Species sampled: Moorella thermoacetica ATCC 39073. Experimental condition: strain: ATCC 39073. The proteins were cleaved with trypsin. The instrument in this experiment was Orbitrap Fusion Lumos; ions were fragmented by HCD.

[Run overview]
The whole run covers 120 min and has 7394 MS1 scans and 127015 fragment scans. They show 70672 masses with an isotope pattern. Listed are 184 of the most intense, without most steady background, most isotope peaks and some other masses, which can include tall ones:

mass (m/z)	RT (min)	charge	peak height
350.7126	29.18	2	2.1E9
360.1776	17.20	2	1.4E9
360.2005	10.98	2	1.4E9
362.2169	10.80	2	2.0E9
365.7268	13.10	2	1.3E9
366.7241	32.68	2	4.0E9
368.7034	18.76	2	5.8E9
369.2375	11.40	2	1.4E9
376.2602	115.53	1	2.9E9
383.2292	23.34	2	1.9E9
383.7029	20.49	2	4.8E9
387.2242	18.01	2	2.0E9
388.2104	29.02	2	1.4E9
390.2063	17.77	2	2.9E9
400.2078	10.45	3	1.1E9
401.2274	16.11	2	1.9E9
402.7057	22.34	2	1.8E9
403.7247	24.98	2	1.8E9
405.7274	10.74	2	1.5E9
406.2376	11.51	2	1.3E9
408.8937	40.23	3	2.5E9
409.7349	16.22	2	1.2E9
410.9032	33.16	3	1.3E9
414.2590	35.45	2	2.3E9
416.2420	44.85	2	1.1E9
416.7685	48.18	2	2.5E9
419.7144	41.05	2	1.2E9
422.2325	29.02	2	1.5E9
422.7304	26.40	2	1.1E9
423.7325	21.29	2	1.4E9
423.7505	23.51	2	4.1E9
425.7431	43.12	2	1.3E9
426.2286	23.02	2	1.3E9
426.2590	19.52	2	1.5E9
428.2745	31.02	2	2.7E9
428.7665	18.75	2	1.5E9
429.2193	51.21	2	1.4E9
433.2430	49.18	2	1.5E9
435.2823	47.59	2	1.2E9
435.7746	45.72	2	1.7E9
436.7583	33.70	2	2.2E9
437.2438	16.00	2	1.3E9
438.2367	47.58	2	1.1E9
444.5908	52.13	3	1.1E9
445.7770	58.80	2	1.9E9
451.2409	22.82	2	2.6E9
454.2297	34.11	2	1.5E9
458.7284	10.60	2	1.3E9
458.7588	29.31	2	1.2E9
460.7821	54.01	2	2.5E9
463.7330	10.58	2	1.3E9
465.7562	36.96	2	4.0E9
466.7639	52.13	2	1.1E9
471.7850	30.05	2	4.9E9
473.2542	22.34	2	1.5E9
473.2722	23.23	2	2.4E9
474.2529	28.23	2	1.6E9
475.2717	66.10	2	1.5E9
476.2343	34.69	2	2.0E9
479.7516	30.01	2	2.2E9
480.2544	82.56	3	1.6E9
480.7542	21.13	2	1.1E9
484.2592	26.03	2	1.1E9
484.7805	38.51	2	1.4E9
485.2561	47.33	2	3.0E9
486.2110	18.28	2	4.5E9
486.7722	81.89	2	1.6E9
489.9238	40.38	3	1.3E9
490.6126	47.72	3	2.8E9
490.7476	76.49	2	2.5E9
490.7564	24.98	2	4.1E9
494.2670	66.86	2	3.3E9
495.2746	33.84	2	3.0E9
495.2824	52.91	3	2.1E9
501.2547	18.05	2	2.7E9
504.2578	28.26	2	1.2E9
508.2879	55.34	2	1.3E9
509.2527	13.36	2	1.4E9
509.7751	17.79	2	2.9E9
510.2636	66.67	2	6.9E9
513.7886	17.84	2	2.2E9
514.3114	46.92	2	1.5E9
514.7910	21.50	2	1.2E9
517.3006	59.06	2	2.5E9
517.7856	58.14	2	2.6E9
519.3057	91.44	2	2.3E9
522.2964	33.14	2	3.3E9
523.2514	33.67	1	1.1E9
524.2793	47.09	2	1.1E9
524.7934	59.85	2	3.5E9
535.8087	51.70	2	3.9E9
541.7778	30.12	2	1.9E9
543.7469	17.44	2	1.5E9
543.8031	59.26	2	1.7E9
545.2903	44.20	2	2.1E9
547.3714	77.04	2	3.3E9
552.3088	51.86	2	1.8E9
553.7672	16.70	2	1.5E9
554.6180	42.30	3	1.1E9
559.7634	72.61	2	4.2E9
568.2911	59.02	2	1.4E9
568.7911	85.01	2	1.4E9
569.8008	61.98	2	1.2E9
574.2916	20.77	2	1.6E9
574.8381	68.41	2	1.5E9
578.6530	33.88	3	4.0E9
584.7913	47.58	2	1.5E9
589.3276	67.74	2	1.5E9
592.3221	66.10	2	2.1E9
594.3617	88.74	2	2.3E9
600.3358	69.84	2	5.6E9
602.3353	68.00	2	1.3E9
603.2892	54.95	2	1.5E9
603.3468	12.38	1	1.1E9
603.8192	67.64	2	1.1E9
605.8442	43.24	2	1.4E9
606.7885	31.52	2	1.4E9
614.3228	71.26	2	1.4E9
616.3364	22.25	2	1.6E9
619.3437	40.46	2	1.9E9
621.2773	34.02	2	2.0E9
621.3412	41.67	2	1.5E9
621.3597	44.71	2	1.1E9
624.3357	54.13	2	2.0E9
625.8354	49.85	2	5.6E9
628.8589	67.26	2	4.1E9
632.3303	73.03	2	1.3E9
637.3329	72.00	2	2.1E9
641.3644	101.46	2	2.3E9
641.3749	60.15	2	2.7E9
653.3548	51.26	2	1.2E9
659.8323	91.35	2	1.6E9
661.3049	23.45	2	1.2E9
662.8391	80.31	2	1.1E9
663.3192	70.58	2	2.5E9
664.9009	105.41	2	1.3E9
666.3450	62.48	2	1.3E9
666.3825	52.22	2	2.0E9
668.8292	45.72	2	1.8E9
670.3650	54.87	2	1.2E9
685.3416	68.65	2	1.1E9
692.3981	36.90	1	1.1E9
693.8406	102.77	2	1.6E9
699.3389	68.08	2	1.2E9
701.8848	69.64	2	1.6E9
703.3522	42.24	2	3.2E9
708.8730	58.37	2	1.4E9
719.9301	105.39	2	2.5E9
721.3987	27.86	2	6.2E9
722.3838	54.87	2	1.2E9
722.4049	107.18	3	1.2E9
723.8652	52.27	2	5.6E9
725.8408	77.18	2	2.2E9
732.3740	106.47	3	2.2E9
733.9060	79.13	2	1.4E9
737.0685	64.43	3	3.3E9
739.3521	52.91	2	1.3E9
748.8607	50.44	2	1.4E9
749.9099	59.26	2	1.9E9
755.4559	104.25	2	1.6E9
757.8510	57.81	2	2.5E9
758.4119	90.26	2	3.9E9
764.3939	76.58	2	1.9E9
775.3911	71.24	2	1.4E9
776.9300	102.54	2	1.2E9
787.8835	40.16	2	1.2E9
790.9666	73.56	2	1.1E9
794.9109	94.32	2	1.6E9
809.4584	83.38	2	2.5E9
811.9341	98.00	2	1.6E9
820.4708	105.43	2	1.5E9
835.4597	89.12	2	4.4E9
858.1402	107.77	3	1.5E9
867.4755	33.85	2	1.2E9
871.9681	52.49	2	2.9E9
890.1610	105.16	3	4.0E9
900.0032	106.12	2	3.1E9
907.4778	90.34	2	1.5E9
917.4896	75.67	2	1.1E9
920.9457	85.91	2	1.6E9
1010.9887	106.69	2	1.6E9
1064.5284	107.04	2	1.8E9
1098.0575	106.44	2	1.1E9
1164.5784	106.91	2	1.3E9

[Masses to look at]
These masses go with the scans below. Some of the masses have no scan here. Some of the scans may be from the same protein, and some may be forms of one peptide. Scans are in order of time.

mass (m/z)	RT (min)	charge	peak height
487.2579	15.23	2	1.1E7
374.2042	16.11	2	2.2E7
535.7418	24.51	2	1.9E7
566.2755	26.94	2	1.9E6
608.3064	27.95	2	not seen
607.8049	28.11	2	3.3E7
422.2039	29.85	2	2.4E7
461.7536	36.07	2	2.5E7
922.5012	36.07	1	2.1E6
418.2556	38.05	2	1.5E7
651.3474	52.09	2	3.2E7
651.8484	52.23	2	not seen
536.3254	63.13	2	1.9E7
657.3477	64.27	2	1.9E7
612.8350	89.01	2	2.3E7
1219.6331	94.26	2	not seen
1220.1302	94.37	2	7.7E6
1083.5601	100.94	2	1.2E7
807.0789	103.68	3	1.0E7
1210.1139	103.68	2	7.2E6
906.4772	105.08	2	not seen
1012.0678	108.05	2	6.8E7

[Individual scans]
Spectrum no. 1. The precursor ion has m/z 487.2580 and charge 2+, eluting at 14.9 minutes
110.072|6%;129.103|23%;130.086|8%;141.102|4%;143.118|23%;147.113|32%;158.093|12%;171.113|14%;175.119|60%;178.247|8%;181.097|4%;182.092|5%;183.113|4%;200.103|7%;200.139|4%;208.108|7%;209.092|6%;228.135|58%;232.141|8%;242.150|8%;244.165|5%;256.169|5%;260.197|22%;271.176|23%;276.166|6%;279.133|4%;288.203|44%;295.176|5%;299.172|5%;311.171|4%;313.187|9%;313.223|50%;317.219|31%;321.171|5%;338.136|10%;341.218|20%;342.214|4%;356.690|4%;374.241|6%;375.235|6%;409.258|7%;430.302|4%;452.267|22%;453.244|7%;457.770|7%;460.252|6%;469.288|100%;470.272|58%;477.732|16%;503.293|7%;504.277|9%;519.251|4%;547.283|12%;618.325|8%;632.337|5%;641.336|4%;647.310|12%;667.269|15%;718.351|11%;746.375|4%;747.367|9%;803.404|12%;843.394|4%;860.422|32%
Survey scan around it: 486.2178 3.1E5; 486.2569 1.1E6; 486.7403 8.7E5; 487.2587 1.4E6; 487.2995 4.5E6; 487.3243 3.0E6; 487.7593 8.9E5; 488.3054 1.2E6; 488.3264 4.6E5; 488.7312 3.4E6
Ions assigned: 129.10 is a2; 158.09 is y1-NH3; 175.12 is y1; 232.14 is y2; 256.17 is b3; 519.25 is y5; 647.31 is y7; 718.35 is y8
ID: GVVAGATADGR (confidence 90%)
Source protein: Peptidase S8 and S53, subtilisin, kexin, sedolisin (Moth_2364, Q2RFZ3)
Likely also present: QPEASGDIR/2 at m/z 486.74, with 288.20 is y2; 460.25 is y4; 547.28 is y5; 618.33 is y6; 747.37 is y7

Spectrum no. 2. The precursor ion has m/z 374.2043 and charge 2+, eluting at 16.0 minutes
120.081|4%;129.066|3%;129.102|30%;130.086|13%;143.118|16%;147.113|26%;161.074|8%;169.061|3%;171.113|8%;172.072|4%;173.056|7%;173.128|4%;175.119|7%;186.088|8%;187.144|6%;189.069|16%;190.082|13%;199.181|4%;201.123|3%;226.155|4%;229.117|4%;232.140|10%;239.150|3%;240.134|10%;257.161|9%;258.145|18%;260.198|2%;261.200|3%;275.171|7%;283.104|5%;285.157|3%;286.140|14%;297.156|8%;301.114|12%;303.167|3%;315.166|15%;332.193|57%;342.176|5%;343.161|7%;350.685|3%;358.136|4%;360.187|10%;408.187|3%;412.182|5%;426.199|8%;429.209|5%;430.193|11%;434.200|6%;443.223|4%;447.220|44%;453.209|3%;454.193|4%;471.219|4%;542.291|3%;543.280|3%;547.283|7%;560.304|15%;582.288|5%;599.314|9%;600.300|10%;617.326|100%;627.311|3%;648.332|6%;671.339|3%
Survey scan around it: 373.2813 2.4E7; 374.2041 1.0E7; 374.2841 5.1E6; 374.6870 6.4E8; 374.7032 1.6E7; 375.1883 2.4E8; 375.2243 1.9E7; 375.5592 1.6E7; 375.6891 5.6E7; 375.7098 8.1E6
Ions assigned: 173.13 is a2; 175.12 is y1; 201.12 is b2; 232.14 is y2; 434.20 is y4; 547.28 is y5; 648.33 is y6
ID: VTLSDGR (confidence 90%)
Source protein: Peptidase S8 and S53, subtilisin, kexin, sedolisin (Moth_2364, Q2RFZ3)
Likely also present: MGLDGQK/2 at m/z 374.69, with 147.11 is y1; 189.07 is b2; 275.17 is y2; 332.19 is y3; 447.22 is y4; 560.30 is y5; 617.33 is y6

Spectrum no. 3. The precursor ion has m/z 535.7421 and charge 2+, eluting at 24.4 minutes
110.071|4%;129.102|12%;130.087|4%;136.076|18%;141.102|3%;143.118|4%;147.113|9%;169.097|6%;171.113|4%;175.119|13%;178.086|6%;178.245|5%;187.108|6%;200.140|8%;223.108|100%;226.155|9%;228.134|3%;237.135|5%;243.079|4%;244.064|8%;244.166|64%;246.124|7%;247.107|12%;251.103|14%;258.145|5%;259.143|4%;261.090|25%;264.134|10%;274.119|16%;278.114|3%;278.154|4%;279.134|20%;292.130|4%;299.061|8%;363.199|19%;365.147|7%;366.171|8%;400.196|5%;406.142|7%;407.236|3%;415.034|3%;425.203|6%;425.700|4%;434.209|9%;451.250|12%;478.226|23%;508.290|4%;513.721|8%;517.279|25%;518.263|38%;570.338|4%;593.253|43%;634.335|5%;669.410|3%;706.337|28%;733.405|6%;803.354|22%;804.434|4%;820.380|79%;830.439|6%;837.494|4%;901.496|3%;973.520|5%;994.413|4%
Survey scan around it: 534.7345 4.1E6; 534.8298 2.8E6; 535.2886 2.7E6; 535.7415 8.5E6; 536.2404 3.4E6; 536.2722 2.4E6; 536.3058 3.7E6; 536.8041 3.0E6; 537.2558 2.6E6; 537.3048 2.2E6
Ions assigned: 136.08 is imm Y; 175.12 is y1; 200.14 is int(NL-CO); 223.11 is a2; 228.13 is int(NL); 251.10 is b2; 259.14 is y2-NH3; 278.11 is int(YN); 363.20 is y3; 365.15 is b3; 478.23 is b4; 593.25 is b5; 706.34 is y6; 803.35 is y7-NH3; 820.38 is y7
ID: SYNLDDSTR (confidence 99%)
Source protein: Peptidase S8 and S53, subtilisin, kexin, sedolisin (Moth_2364, Q2RFZ3)
Likely also present: VAPAVAM(ox)AVAR/2 at m/z 536.30, with 171.11 is b2; 634.34 is y6; 733.41 is y7; 804.43 is y8; 901.50 is y9

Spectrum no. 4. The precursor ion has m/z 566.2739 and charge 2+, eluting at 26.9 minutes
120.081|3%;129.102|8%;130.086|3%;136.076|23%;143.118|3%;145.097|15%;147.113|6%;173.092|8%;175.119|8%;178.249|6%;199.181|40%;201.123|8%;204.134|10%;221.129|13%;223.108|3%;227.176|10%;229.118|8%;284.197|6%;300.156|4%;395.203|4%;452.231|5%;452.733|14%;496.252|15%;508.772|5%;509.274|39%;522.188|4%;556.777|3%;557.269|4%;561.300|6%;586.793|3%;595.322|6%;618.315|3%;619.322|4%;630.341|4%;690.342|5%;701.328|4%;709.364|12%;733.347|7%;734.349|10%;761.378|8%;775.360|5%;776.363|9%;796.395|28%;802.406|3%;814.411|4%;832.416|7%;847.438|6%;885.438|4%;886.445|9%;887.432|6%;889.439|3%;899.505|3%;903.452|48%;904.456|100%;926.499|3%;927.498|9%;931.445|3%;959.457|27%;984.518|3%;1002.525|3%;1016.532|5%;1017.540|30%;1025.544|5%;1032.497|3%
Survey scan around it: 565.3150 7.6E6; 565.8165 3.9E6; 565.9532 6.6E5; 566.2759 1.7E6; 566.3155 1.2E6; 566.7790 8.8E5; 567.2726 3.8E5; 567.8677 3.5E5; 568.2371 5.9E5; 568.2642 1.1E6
Ions assigned: 136.08 is imm Y; 145.10 is a2; 173.09 is b2; 175.12 is y1; 395.20 is y3; 496.25 is y4; 557.27 is precursor-H2O^2+; 595.32 is y5; 709.36 is y6; 796.40 is y7; 959.46 is y8
ID: TAYSNVTYGR (confidence 99%)
Source protein: Peptidase S8 and S53, subtilisin, kexin, sedolisin (Moth_2364, Q2RFZ3)

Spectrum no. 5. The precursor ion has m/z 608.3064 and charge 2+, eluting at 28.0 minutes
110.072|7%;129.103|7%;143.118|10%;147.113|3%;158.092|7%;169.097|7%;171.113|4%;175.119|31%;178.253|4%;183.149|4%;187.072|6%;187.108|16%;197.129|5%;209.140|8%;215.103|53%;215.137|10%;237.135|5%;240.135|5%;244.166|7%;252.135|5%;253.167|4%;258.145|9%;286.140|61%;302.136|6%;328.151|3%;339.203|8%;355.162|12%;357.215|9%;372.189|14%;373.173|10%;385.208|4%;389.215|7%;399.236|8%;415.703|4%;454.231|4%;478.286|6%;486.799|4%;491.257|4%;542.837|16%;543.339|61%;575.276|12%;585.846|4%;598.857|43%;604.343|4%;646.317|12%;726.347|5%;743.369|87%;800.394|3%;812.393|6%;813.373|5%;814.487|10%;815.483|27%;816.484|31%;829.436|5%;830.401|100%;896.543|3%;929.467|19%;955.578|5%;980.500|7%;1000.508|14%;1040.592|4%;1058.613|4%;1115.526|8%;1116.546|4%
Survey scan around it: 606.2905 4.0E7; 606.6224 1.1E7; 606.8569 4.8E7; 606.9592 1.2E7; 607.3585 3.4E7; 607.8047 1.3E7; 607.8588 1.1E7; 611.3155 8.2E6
Ions assigned: 143.12 is int(AV-CO); 158.09 is y1-NH3; 169.10 is int(PA); 171.11 is int(AV); 175.12 is y1; 187.07 is int(DA); 187.11 is a2; 215.10 is b2; 258.15 is a3; 286.14 is b3; 355.16 is int(PAGE); 357.22 is a4; 372.19 is y7^2+; 373.17 is int(DAVS); 385.21 is b4; 389.22 is y3; 415.70 is y8^2+; 454.23 is b5-H2O; 575.28 is y5; 646.32 is y6; 726.35 is y7-NH3; 743.37 is y7; 812.39 is y8-H2O; 813.37 is y8-NH3; 830.40 is y8; 929.47 is y9; 1000.51 is y10; 1115.53 is y11
ID: VDAVSPAGEVDR selected as M+1 (confidence 99%)
Source protein: Peptidase S8 and S53, subtilisin, kexin, sedolisin (Moth_2364, Q2RFZ3)

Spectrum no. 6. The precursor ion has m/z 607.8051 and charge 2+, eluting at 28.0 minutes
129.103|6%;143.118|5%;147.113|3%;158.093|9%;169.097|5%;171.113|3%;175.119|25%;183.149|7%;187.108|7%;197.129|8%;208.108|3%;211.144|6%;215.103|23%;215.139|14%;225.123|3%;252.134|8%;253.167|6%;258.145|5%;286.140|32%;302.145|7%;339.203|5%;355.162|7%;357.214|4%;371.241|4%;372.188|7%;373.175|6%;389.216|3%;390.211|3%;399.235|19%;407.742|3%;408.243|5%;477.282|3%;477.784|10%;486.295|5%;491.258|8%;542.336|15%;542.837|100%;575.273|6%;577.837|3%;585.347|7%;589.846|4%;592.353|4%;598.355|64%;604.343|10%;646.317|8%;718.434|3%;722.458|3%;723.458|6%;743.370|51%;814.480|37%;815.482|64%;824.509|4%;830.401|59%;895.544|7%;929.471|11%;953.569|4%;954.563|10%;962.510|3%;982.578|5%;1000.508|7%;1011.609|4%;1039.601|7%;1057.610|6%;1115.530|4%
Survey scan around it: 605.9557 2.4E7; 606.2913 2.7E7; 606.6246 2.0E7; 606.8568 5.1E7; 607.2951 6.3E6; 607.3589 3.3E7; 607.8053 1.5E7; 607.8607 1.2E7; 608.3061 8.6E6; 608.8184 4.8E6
Ions assigned: 158.09 is y1-NH3; 175.12 is y1; 187.11 is a2; 215.10 is b2; 258.15 is a3; 286.14 is b3; 355.16 is int(PAGE); 372.19 is y7^2+; 373.18 is int(DAVS); 389.22 is y3; 646.32 is y6; 743.37 is y7; 830.40 is y8; 929.47 is y9; 1000.51 is y10; 1115.53 is y11
ID: VDAVSPAGEVDR (confidence 99%)
Source protein: Peptidase S8 and S53, subtilisin, kexin, sedolisin (Moth_2364, Q2RFZ3)

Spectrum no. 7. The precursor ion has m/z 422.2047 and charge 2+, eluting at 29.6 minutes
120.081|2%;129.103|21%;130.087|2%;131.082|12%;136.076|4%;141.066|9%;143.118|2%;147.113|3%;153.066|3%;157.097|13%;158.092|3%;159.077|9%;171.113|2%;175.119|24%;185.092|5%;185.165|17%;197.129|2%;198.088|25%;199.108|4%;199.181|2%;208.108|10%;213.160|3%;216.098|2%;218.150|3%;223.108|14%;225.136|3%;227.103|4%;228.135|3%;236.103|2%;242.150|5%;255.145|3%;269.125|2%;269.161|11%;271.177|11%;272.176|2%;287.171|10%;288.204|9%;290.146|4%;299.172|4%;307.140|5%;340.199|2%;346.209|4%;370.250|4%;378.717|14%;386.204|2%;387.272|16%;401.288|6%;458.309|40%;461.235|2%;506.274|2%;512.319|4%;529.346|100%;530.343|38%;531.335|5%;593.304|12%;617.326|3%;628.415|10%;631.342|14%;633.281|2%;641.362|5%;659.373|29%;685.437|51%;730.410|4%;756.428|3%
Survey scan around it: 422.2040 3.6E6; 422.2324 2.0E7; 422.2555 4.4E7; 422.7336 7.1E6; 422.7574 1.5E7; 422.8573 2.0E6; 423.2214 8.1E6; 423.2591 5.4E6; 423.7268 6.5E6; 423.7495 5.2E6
Ions assigned: 120.08 is imm F; 136.08 is imm Y; 158.09 is y1-NH3; 175.12 is y1; 223.11 is a2; 255.15 is y2-NH3; 272.18 is y2; 506.27 is y4; 593.30 is y5
ID: SYSFSPR (confidence 90%)
Source protein: Peptidase S8 and S53, subtilisin, kexin, sedolisin (Moth_2364, Q2RFZ3)
Likely also present: GTGVAAVLR/2 at m/z 422.25, with 159.08 is b2; 216.10 is b3; 288.20 is y2; 386.20 is b5; 387.27 is y3; 458.31 is y4; 529.35 is y5; 628.42 is y6; 685.44 is y7

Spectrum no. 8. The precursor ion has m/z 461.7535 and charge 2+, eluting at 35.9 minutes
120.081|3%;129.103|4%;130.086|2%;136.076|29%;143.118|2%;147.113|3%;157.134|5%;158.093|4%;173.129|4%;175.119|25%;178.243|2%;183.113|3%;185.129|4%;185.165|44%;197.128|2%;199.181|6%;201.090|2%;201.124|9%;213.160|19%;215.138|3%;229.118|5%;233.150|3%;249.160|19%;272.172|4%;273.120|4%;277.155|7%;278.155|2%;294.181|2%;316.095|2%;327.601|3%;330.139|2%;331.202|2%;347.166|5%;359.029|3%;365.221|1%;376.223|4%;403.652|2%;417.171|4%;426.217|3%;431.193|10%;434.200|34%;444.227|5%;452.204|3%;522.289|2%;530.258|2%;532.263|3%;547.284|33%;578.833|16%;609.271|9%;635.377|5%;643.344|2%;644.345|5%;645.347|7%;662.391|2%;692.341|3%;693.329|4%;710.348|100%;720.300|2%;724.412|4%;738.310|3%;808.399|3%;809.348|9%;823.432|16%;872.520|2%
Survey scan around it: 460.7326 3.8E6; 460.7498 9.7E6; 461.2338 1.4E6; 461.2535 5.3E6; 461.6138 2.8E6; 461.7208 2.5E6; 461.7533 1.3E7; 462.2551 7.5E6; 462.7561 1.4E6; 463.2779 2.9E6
Ions assigned: 136.08 is imm Y; 158.09 is y1-NH3; 173.13 is int(LS-CO); 175.12 is y1; 183.11 is int(LS-H2O); 185.17 is a2; 201.12 is int(LS); 213.16 is b2; 249.16 is int(LY-CO); 273.12 is y2-NH3; 277.16 is int(LY); 330.14 is y3-NH3; 347.17 is y3; 376.22 is b3; 417.17 is y4-NH3; 434.20 is y4; 530.26 is y5-NH3; 547.28 is y5; 692.34 is y6-H2O; 710.35 is y6; 823.43 is y7
ID: VLYLSGDR (confidence 99%)
Source protein: Peptidase S8 and S53, subtilisin, kexin, sedolisin (Moth_2364, Q2RFZ3)

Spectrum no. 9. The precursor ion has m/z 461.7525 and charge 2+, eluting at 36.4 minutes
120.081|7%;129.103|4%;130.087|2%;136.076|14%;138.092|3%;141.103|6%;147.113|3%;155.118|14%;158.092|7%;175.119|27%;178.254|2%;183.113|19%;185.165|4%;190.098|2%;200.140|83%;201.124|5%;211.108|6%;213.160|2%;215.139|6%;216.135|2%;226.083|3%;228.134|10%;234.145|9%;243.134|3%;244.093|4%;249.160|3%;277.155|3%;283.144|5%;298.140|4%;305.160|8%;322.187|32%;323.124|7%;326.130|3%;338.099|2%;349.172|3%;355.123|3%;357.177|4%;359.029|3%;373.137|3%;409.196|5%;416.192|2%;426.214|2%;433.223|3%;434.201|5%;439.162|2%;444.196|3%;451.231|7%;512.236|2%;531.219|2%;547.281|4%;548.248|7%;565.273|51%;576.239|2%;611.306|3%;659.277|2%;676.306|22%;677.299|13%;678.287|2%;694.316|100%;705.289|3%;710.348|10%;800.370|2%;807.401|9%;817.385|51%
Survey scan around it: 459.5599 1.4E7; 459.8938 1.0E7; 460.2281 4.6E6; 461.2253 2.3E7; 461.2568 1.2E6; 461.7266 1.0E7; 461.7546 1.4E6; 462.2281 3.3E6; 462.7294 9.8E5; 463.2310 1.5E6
Same precursor as scan 8. Shared peaks include scan 8's b2, y1, y4, y5 and y6.
Ions assigned: 136.08 is imm Y; 158.09 is y1-NH3; 175.12 is y1; 185.17 is a2; 213.16 is b2; 416.19 is y4-H2O; 434.20 is y4; 547.28 is y5; 710.35 is y6
ID: VLYLSGDR (confidence 90%)
Source protein: Peptidase S8 and S53, subtilisin, kexin, sedolisin (Moth_2364, Q2RFZ3)
Likely also present: NLENEFR/2 at m/z 461.23, with 228.13 is b2; 322.19 is y2; 357.18 is b3; 451.23 is y3; 565.27 is y4; 694.32 is y5; 807.40 is y6

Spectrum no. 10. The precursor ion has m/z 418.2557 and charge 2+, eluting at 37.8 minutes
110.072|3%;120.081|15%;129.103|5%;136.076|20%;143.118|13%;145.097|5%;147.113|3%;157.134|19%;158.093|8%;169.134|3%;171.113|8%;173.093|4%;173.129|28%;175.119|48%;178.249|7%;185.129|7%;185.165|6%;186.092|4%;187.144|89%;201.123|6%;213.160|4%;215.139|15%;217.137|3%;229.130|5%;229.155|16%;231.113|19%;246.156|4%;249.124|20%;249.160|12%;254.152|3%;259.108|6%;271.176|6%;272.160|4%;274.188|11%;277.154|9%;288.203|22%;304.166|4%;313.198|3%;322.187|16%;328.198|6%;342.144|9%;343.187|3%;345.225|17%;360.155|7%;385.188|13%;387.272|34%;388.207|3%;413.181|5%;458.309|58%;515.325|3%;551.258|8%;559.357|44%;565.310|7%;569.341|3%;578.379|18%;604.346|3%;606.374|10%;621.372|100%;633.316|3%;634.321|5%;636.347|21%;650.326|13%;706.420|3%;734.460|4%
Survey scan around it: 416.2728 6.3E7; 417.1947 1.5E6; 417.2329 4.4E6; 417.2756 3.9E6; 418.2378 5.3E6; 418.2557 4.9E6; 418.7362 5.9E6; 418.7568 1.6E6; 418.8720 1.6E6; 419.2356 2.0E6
Ions assigned: 136.08 is imm Y; 143.12 is int(VA-CO); 158.09 is y1-NH3; 171.11 is int(VA); 175.12 is y1; 185.17 is int(IV-CO); 187.14 is a2; 213.16 is int(IV); 215.14 is b2; 229.13 is y2-NH3; 246.16 is y2; 249.16 is int(LY-CO); 277.15 is int(LY); 328.20 is y3-NH3; 345.23 is y3; 458.31 is y4; 604.35 is y5-NH3; 621.37 is y5; 734.46 is y6
ID: TLYIVAR (confidence 98%)
Source protein: Peptidase S8 and S53, subtilisin, kexin, sedolisin (Moth_2364, Q2RFZ3)

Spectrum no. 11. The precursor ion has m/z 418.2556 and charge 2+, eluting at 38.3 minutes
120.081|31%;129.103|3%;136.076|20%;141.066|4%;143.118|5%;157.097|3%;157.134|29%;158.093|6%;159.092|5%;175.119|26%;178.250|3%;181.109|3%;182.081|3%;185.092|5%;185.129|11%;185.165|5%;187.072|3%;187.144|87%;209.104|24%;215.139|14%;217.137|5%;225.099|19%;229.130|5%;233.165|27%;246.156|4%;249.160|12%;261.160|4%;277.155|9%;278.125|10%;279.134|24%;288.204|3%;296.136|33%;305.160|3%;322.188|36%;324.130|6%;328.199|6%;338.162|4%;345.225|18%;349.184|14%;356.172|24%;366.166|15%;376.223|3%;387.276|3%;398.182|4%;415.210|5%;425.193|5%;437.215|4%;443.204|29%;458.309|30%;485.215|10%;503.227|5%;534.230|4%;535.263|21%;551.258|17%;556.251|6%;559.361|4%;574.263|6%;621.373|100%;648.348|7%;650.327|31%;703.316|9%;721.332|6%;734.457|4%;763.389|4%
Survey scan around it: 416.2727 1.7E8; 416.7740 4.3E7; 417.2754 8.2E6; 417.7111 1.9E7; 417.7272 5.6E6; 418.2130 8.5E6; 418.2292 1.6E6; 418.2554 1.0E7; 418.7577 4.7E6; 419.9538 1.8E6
Same precursor as scan 10 and at about the same time. The peaks in common include scan 10's b2, y1, y2, y3, y4, y5 and y6.
Ions assigned: 136.08 is imm Y; 158.09 is y1-NH3; 175.12 is y1; 187.14 is a2; 215.14 is b2; 229.13 is y2-NH3; 246.16 is y2; 328.20 is y3-NH3; 345.23 is y3; 376.22 is int(YIV); 458.31 is y4; 621.37 is y5; 734.46 is y6
ID: TLYIVAR (confidence 98%)
Source protein: Peptidase S8 and S53, subtilisin, kexin, sedolisin (Moth_2364, Q2RFZ3)

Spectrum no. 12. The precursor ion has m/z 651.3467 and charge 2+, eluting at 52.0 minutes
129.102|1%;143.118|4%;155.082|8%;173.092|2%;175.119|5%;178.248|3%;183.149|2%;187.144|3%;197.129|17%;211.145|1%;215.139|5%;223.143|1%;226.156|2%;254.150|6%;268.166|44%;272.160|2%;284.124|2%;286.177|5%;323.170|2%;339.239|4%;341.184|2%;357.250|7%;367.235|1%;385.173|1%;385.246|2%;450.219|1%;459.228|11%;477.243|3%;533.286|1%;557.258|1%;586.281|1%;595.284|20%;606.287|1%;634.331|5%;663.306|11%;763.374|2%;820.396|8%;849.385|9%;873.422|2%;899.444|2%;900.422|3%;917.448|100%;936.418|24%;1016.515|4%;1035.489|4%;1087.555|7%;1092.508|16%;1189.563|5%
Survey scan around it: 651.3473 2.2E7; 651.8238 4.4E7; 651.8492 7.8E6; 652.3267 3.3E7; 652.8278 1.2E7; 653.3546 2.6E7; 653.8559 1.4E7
Ions assigned: 155.08 is int(PG); 173.09 is int(TA); 175.12 is y1; 187.14 is a2; 197.13 is b2-H2O; 215.14 is b2; 254.15 is int(VPG); 268.17 is b3-H2O; 272.16 is int(TAV); 284.12 is int(PGE); 286.18 is b3; 357.25 is a4; 367.24 is b4-H2O; 385.17 is int(PGET); 385.25 is b4; 450.22 is y8-H2O^2+; 459.23 is y8^2+; 533.29 is y4; 557.26 is int(PGETTA); 634.33 is y5; 763.37 is y6; 820.40 is y7; 899.44 is y8-H2O; 900.42 is y8-NH3; 917.45 is y8; 1016.52 is y9; 1087.56 is y10
ID: LTAVPGETTAWR (confidence 99%)
Source protein: Peptidase S8 and S53, subtilisin, kexin, sedolisin (Moth_2364, Q2RFZ3)
Likely also present: IPGVSWGESSQR/2 at m/z 651.83, with 211.15 is b2; 477.24 is y4; 606.29 is y5; 663.31 is y6; 849.39 is y7; 936.42 is y8; 1035.49 is y9; 1092.51 is y10; 1189.56 is y11

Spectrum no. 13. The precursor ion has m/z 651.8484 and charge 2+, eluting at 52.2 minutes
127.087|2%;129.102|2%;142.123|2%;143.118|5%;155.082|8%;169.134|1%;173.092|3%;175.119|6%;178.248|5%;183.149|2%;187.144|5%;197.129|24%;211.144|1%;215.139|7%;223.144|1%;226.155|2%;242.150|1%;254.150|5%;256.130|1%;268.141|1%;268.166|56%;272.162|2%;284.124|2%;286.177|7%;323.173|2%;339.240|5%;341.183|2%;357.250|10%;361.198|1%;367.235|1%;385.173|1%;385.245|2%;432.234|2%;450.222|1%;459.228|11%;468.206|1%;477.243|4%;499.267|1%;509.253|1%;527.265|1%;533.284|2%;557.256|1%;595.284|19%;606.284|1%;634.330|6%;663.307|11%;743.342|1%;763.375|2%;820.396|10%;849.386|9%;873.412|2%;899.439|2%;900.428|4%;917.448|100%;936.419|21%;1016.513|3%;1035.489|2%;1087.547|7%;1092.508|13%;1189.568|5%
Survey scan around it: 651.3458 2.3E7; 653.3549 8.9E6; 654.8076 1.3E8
Ions assigned: 127.09 is int(PG-CO); 155.08 is int(PG); 173.09 is int(TA); 175.12 is y1; 187.14 is a2; 197.13 is b2-H2O; 215.14 is b2; 254.15 is int(VPG); 268.17 is b3-H2O; 272.16 is int(TAV); 284.12 is int(PGE); 286.18 is b3; 357.25 is a4; 361.20 is y2; 367.24 is b4-H2O; 385.17 is int(PGET); 385.25 is b4; 432.23 is y3; 450.22 is y8-H2O^2+; 459.23 is y8^2+; 533.28 is y4; 557.26 is int(PGETTA); 634.33 is y5; 763.38 is y6; 820.40 is y7; 899.44 is y8-H2O; 900.43 is y8-NH3; 917.45 is y8; 1016.51 is y9; 1087.55 is y10
ID: LTAVPGETTAWR selected as M+1 (confidence 99%)
Source protein: Peptidase S8 and S53, subtilisin, kexin, sedolisin (Moth_2364, Q2RFZ3)

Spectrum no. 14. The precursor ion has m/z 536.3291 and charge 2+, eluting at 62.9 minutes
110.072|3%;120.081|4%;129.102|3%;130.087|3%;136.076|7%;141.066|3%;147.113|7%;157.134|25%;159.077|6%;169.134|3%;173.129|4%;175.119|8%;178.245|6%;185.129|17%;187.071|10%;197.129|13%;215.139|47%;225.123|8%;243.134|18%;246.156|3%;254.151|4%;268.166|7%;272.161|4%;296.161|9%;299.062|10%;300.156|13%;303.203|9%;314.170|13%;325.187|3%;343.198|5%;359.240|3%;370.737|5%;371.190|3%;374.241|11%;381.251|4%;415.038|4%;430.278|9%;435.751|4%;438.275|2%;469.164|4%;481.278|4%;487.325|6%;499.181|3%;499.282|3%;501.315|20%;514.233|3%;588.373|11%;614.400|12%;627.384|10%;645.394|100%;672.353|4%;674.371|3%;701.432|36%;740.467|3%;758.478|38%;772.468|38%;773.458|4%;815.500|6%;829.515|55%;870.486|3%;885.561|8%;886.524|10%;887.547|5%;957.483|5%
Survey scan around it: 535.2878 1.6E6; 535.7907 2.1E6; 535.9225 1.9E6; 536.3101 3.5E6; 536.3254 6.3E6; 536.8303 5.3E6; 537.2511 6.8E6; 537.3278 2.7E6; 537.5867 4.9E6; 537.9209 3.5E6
Ions assigned: 129.10 is y1-H2O; 130.09 is y1-NH3; 141.07 is int(GT-H2O); 147.11 is y1; 157.13 is int(LA-CO); 159.08 is int(GT); 185.13 is int(LA); 215.14 is a2; 225.12 is b2-H2O; 243.13 is b2; 254.15 is int(LGT-H2O); 272.16 is int(LGT); 296.16 is b3-H2O; 303.20 is y3; 314.17 is b3; 343.20 is int(ALGT); 370.74 is y8-H2O^2+; 374.24 is y4; 487.33 is y5; 588.37 is y6; 627.38 is y7-H2O; 645.39 is y7; 740.47 is y8-H2O; 758.48 is y8; 829.52 is y9
ID: ELALGTIAGVK (confidence 90%)
Source protein: Peptidase S8 and S53, subtilisin, kexin, sedolisin (Moth_2364, Q2RFZ3)

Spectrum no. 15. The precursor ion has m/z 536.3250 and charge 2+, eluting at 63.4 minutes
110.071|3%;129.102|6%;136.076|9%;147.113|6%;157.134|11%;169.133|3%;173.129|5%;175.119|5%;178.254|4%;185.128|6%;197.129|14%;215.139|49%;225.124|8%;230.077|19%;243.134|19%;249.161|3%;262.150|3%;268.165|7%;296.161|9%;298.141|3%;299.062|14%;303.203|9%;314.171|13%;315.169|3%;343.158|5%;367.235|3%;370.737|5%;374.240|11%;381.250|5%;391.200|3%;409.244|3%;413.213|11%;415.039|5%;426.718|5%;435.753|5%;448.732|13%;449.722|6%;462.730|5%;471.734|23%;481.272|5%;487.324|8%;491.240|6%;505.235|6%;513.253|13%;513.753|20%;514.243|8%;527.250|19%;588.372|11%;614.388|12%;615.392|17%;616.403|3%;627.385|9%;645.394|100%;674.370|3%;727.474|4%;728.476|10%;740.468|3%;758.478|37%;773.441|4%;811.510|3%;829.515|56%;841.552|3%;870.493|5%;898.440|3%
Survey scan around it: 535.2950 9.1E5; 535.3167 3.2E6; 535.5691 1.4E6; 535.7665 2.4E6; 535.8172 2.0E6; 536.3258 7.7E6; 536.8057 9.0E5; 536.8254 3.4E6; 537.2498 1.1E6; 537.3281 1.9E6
Same precursor as scan 14 and at about the same time. The peaks in common include that scan's y1, y3, y4, y5, y6, y7, y8 and y9.
Ions assigned: 129.10 is y1-H2O; 147.11 is y1; 157.13 is int(LA-CO); 185.13 is int(LA); 215.14 is a2; 225.12 is b2-H2O; 243.13 is b2; 296.16 is b3-H2O; 303.20 is y3; 314.17 is b3; 370.74 is y8-H2O^2+; 374.24 is y4; 409.24 is b4-H2O; 487.32 is y5; 588.37 is y6; 627.39 is y7-H2O; 645.39 is y7; 740.47 is y8-H2O; 758.48 is y8; 811.51 is y9-H2O; 829.52 is y9
ID: ELALGTIAGVK (confidence 99%)
Source protein: Peptidase S8 and S53, subtilisin, kexin, sedolisin (Moth_2364, Q2RFZ3)

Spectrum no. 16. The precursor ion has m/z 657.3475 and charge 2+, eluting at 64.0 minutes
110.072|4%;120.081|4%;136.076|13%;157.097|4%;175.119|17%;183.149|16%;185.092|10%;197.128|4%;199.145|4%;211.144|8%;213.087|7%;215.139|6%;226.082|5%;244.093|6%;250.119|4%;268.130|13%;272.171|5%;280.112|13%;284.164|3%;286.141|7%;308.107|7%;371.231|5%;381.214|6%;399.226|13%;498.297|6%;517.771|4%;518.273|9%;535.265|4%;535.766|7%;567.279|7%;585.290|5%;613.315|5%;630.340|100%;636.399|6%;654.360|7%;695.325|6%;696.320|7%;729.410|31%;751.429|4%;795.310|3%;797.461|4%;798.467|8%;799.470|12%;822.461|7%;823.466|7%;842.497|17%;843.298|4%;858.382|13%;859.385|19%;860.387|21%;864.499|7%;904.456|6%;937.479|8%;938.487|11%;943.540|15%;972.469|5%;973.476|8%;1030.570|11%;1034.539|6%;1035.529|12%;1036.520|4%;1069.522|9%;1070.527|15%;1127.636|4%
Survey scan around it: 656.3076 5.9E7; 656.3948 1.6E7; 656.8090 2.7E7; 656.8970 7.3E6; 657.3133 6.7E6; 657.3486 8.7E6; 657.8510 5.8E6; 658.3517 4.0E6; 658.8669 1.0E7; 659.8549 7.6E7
Ions assigned: 175.12 is y1; 268.13 is int(PST-H2O); 286.14 is int(PST); 399.23 is int(PSTL); 498.30 is int(PSTLV); 567.28 is b6-H2O; 585.29 is b6; 613.32 is y6-NH3; 630.34 is y6; 729.41 is y7; 842.50 is y8; 943.54 is y9; 1030.57 is y10; 1127.64 is y11
ID: ADPSTLVPGMAVR (confidence 99%)
Source protein: Peptidase S8 and S53, subtilisin, kexin, sedolisin (Moth_2364, Q2RFZ3)

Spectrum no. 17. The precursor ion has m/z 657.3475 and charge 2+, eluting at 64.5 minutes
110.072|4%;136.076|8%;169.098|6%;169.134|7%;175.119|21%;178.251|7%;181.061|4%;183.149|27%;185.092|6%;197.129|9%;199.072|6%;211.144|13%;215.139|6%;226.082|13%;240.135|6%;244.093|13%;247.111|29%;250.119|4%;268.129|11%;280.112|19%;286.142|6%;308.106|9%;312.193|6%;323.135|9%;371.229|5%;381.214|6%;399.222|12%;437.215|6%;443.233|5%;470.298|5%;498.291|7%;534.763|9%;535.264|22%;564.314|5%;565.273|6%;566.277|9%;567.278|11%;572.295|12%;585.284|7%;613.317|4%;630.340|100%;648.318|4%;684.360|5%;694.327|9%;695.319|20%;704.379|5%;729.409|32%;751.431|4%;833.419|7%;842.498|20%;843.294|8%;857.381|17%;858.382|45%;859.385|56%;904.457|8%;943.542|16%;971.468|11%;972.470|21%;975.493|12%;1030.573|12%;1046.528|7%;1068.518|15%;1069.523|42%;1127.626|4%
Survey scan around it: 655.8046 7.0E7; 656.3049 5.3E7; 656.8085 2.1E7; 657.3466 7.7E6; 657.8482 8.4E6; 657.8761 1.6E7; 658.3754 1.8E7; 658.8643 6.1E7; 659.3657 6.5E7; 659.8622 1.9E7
Same precursor as scan 16 and at about the same time. The peaks in common include scan 16's b6, y1, y6, y7, y8, y9, y10 and y11.
Ions assigned: 175.12 is y1; 268.13 is int(PST-H2O); 286.14 is int(PST); 399.22 is int(PSTL); 498.29 is int(PSTLV); 564.31 is y11^2+; 567.28 is b6-H2O; 585.28 is b6; 613.32 is y6-NH3; 630.34 is y6; 684.36 is b7; 729.41 is y7; 842.50 is y8; 943.54 is y9; 1030.57 is y10; 1127.63 is y11
ID: ADPSTLVPGMAVR (confidence 99%)
Source protein: Peptidase S8 and S53, subtilisin, kexin, sedolisin (Moth_2364, Q2RFZ3)

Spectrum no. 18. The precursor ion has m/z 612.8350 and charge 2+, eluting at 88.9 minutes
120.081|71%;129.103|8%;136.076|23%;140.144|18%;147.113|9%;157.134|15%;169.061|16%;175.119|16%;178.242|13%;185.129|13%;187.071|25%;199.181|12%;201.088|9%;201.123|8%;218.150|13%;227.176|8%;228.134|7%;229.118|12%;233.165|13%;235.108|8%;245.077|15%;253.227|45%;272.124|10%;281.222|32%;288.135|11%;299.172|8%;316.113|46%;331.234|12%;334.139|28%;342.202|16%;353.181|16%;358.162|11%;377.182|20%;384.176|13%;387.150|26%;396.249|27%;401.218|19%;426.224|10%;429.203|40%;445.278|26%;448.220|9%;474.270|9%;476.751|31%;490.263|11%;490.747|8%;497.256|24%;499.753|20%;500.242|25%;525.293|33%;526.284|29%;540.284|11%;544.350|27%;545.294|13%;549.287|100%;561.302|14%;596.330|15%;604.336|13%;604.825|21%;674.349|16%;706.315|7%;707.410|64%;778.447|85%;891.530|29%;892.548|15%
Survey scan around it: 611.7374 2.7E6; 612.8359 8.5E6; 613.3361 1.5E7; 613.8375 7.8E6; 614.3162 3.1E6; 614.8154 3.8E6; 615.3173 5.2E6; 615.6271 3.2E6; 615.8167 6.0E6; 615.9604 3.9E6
Ions assigned: 120.08 is imm F; 129.10 is y1-H2O; 136.08 is imm Y; 147.11 is y1; 169.06 is b2-H2O; 187.07 is b2; 201.12 is y2-NH3; 218.15 is y2; 299.17 is int(NLA); 331.23 is y3; 334.14 is b3; 377.18 is int(YVN); 445.28 is y4; 448.22 is int(AYVN); 490.26 is int(YVNL); 544.35 is y5; 707.41 is y6; 778.45 is y7; 891.53 is y8
ID: EGFLAYVNLAK (confidence 99%)
Source protein: Peptidase S8 and S53, subtilisin, kexin, sedolisin (Moth_2364, Q2RFZ3)

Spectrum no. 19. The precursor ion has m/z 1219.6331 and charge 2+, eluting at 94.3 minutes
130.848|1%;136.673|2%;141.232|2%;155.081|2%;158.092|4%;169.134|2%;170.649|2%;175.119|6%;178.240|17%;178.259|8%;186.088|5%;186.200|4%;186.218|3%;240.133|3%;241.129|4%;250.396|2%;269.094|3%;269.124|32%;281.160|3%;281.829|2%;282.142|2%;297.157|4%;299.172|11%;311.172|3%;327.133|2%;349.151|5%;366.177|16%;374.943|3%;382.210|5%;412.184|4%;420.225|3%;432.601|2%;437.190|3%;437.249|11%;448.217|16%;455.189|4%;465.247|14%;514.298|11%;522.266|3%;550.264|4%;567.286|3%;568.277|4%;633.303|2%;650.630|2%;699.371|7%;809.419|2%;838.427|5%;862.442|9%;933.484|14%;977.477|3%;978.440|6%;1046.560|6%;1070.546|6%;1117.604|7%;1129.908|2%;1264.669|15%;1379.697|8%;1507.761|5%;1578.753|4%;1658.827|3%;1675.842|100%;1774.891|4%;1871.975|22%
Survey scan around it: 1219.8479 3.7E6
Ions assigned: 155.08 is int(PG); 158.09 is a2; 175.12 is y1; 186.09 is b2; 269.12 is int(PGN); 281.16 is b3-H2O; 282.14 is b3-NH3; 297.16 is int(PAQ); 299.17 is b3; 311.17 is int(NPV); 349.15 is int(YGQ); 366.18 is int(PGNP); 382.21 is int(LPGN); 412.18 is int(PAQD); 465.25 is int(PGNPV); 514.30 is y4; 550.26 is b6-NH3; 567.29 is b6; 699.37 is y6; 838.43 is y15^2+; 862.44 is y7; 933.48 is y8; 1046.56 is y9; 1070.55 is y20^2+; 1117.60 is y10; 1264.67 is y11; 1379.70 is y12; 1507.76 is y13; 1658.83 is y15-NH3; 1675.84 is y15; 1774.89 is y16; 1871.98 is y17
ID: NALPGNPVPAQDFALAYGQPLER (confidence 99%)
Source protein: Peptidase S8 and S53, subtilisin, kexin, sedolisin (Moth_2364, Q2RFZ3)

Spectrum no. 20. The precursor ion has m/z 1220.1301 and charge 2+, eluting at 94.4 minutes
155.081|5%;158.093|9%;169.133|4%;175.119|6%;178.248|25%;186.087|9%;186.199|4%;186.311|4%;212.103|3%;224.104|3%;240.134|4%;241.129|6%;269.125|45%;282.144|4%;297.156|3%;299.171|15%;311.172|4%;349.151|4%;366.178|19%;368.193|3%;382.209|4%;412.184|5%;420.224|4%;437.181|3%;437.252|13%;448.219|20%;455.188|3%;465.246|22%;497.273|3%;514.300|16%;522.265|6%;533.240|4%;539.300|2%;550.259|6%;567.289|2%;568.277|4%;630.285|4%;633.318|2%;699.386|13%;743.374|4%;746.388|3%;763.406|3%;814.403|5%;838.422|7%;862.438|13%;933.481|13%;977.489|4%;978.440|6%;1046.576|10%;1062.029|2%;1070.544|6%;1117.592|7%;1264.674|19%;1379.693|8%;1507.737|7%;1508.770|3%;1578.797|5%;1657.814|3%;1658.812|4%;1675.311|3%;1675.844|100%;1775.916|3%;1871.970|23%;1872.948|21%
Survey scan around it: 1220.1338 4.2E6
Ions assigned: 155.08 is int(PG); 158.09 is a2; 175.12 is y1; 186.09 is b2; 212.10 is int(NP); 269.13 is int(PGN); 282.14 is b3-NH3; 297.16 is int(PAQ); 299.17 is b3; 311.17 is int(NPV); 349.15 is int(YGQ); 366.18 is int(PGNP); 368.19 is int(GNPV); 382.21 is int(LPGN); 412.18 is int(PAQD); 465.25 is int(PGNPV); 497.27 is y4-NH3; 514.30 is y4; 550.26 is b6-NH3; 567.29 is b6; 630.29 is int(PAQDFA); 699.39 is y6; 746.39 is b8-NH3; 763.41 is b8; 838.42 is y15^2+; 862.44 is y7; 933.48 is y8; 1046.58 is y9; 1062.03 is y20-NH3^2+; 1070.54 is y20^2+; 1117.59 is y10; 1264.67 is y11; 1379.69 is y12; 1507.74 is y13; 1578.80 is y14; 1657.81 is y15-H2O; 1658.81 is y15-NH3; 1675.84 is y15; 1871.97 is y17
ID: NALPGNPVPAQDFALAYGQPLER selected as M+1 (confidence 99%)
Source protein: Peptidase S8 and S53, subtilisin, kexin, sedolisin (Moth_2364, Q2RFZ3)

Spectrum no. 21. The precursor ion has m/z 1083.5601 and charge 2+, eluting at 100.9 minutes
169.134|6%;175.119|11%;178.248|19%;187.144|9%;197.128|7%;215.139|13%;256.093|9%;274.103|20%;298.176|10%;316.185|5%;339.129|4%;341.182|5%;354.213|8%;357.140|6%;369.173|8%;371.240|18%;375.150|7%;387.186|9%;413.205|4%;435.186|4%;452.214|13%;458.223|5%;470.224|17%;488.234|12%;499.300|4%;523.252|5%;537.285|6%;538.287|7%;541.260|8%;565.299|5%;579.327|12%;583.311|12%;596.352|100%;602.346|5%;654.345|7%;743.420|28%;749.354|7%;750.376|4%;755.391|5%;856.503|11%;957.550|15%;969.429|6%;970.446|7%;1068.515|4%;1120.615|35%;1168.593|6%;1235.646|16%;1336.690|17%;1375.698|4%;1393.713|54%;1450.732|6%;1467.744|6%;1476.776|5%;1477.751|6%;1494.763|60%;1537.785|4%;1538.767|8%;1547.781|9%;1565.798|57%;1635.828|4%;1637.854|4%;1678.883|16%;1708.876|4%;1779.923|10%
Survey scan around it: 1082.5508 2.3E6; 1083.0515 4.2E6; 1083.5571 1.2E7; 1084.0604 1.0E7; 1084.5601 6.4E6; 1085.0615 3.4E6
Ions assigned: 169.13 is int(PV-CO); 175.12 is y1; 187.14 is int(TL-CO); 197.13 is int(PV); 215.14 is int(TL); 256.09 is b3-H2O; 274.10 is b3; 298.18 is int(TLT-H2O); 316.19 is int(TLT); 354.21 is y3-NH3; 369.17 is b4-H2O; 371.24 is y3; 375.15 is int(TGTD); 387.19 is b4; 470.22 is b5-H2O; 488.23 is b5; 499.30 is y5; 579.33 is y6-NH3; 583.31 is b6-H2O; 596.35 is y6; 654.35 is b7-H2O; 743.42 is y7; 755.39 is b8-H2O; 856.50 is y8; 957.55 is y9; 1120.62 is y10; 1235.65 is y11; 1336.69 is y12; 1375.70 is y13-H2O; 1393.71 is y13; 1494.76 is y14; 1547.78 is y15-H2O; 1565.80 is y15; 1678.88 is y16; 1779.92 is y17
ID: GDTLTLATGTDYTLFPGAPVR (confidence 99%)
Source protein: Peptidase S8 and S53, subtilisin, kexin, sedolisin (Moth_2364, Q2RFZ3)

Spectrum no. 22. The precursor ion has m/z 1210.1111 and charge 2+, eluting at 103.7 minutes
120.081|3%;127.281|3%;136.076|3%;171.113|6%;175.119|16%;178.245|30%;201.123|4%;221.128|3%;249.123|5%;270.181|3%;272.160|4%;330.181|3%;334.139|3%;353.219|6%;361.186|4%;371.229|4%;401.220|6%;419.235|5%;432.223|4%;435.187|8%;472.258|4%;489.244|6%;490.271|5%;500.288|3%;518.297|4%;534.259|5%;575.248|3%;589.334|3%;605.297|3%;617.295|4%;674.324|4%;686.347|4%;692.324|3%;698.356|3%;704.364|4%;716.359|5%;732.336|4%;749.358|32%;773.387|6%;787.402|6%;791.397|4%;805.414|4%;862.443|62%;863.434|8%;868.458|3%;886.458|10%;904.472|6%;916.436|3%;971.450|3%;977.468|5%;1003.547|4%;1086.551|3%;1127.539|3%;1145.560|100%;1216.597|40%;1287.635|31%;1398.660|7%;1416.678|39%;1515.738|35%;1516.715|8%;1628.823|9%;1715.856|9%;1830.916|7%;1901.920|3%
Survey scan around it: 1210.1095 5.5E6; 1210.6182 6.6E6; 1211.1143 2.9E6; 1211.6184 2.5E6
Ions assigned: 120.08 is imm F; 136.08 is imm Y; 171.11 is b2; 175.12 is y1; 201.12 is int(VT); 221.13 is int(TF-CO); 249.12 is int(TF); 270.18 is b3; 272.16 is int(AVT); 334.14 is int(FAD); 353.22 is b4-H2O; 361.19 is y3; 371.23 is b4; 432.22 is y4; 435.19 is int(TFAD); 489.24 is y5; 500.29 is b5-H2O; 518.30 is b5; 575.25 is int(PYGAAD); 589.33 is b6; 686.35 is b7-H2O; 704.36 is b7; 732.34 is y7-NH3; 749.36 is y7; 773.39 is b8-H2O; 791.40 is b8; 862.44 is y8; 886.46 is b9-H2O; 904.47 is b9; 977.47 is y9; 1003.55 is b10; 1127.54 is y11-H2O; 1145.56 is y11; 1216.60 is y12; 1287.64 is y13; 1398.66 is y14-H2O; 1416.68 is y14; 1515.74 is y15; 1628.82 is y16; 1715.86 is y17; 1830.92 is y18; 1901.92 is y19
ID: VAVTFADSLVEAAPADLPYGAADR (confidence 99%)
Source protein: Peptidase S8 and S53, subtilisin, kexin, sedolisin (Moth_2364, Q2RFZ3)

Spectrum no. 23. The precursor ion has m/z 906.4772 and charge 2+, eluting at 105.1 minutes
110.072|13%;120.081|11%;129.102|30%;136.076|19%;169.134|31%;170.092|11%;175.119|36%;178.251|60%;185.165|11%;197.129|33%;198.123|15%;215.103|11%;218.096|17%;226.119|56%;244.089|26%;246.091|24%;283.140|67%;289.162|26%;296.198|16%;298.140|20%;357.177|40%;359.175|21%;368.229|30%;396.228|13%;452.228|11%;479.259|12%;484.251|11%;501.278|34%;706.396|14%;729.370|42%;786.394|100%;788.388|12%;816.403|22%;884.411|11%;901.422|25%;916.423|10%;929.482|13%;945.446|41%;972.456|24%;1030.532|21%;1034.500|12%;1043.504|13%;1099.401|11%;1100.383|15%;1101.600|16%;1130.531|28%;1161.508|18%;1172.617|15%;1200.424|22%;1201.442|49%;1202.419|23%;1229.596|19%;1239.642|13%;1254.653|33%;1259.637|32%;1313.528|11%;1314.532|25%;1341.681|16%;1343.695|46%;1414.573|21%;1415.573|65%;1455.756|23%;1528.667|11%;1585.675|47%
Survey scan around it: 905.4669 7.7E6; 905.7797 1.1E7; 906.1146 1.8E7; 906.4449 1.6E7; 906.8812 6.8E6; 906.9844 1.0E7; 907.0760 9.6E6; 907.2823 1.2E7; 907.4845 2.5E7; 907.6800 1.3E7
Ions assigned: 175.12 is y1; 729.37 is y6; 816.40 is y7; 929.48 is y8; 1030.53 is y9; 1172.62 is y11; 1259.64 is y12; 1341.68 is y13-NH3; 1455.76 is y14
ID: WGLPVSAATLSPGDWVR (confidence 90%)
Source protein: Peptidase S8 and S53, subtilisin, kexin, sedolisin (Moth_2364, Q2RFZ3)

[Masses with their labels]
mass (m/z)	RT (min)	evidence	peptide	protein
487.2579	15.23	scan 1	GVVAGATADGR	Peptidase S8 and S53, subtilisin, kexin, sedolisin (Q2RFZ3)
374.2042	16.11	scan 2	VTLSDGR	Peptidase S8 and S53, subtilisin, kexin, sedolisin (Q2RFZ3)
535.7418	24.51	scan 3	SYNLDDSTR	Peptidase S8 and S53, subtilisin, kexin, sedolisin (Q2RFZ3)
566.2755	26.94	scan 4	TAYSNVTYGR	Peptidase S8 and S53, subtilisin, kexin, sedolisin (Q2RFZ3)
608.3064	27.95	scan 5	VDAVSPAGEVDR selected as M+1	Peptidase S8 and S53, subtilisin, kexin, sedolisin (Q2RFZ3)
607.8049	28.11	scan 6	VDAVSPAGEVDR	Peptidase S8 and S53, subtilisin, kexin, sedolisin (Q2RFZ3)
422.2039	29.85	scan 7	SYSFSPR	Peptidase S8 and S53, subtilisin, kexin, sedolisin (Q2RFZ3)
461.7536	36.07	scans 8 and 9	VLYLSGDR	Peptidase S8 and S53, subtilisin, kexin, sedolisin (Q2RFZ3)
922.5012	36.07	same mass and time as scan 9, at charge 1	VLYLSGDR	Peptidase S8 and S53, subtilisin, kexin, sedolisin (Q2RFZ3)
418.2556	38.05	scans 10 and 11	TLYIVAR	Peptidase S8 and S53, subtilisin, kexin, sedolisin (Q2RFZ3)
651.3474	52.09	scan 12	LTAVPGETTAWR	Peptidase S8 and S53, subtilisin, kexin, sedolisin (Q2RFZ3)
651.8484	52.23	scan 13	LTAVPGETTAWR selected as M+1	Peptidase S8 and S53, subtilisin, kexin, sedolisin (Q2RFZ3)
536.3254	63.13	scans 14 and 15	ELALGTIAGVK	Peptidase S8 and S53, subtilisin, kexin, sedolisin (Q2RFZ3)
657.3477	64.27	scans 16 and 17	ADPSTLVPGMAVR	Peptidase S8 and S53, subtilisin, kexin, sedolisin (Q2RFZ3)
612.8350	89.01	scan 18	EGFLAYVNLAK	Peptidase S8 and S53, subtilisin, kexin, sedolisin (Q2RFZ3)
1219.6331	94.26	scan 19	NALPGNPVPAQDFALAYGQPLER	Peptidase S8 and S53, subtilisin, kexin, sedolisin (Q2RFZ3)
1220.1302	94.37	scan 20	NALPGNPVPAQDFALAYGQPLER selected as M+1	Peptidase S8 and S53, subtilisin, kexin, sedolisin (Q2RFZ3)
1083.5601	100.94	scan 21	GDTLTLATGTDYTLFPGAPVR	Peptidase S8 and S53, subtilisin, kexin, sedolisin (Q2RFZ3)
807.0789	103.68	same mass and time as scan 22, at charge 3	VAVTFADSLVEAAPADLPYGAADR	Peptidase S8 and S53, subtilisin, kexin, sedolisin (Q2RFZ3)
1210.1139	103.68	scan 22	VAVTFADSLVEAAPADLPYGAADR	Peptidase S8 and S53, subtilisin, kexin, sedolisin (Q2RFZ3)
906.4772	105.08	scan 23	WGLPVSAATLSPGDWVR	Peptidase S8 and S53, subtilisin, kexin, sedolisin (Q2RFZ3)
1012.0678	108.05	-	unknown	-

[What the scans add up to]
- Scans 1, 2, 3, 4, 5, 6, 7, 8, 9, 10, 11, 12, 13, 14, 15, 16, 17, 18, 19, 20, 21, 22 and 23: 16 peptides of Peptidase S8 and S53, subtilisin, kexin, sedolisin (Moth_2364, Q2RFZ3). These scans cover residues 476-516, 553-559, 637-647, 658-701, 719-750, 782-799, 813-821 and 825-865 of its 1234 residues.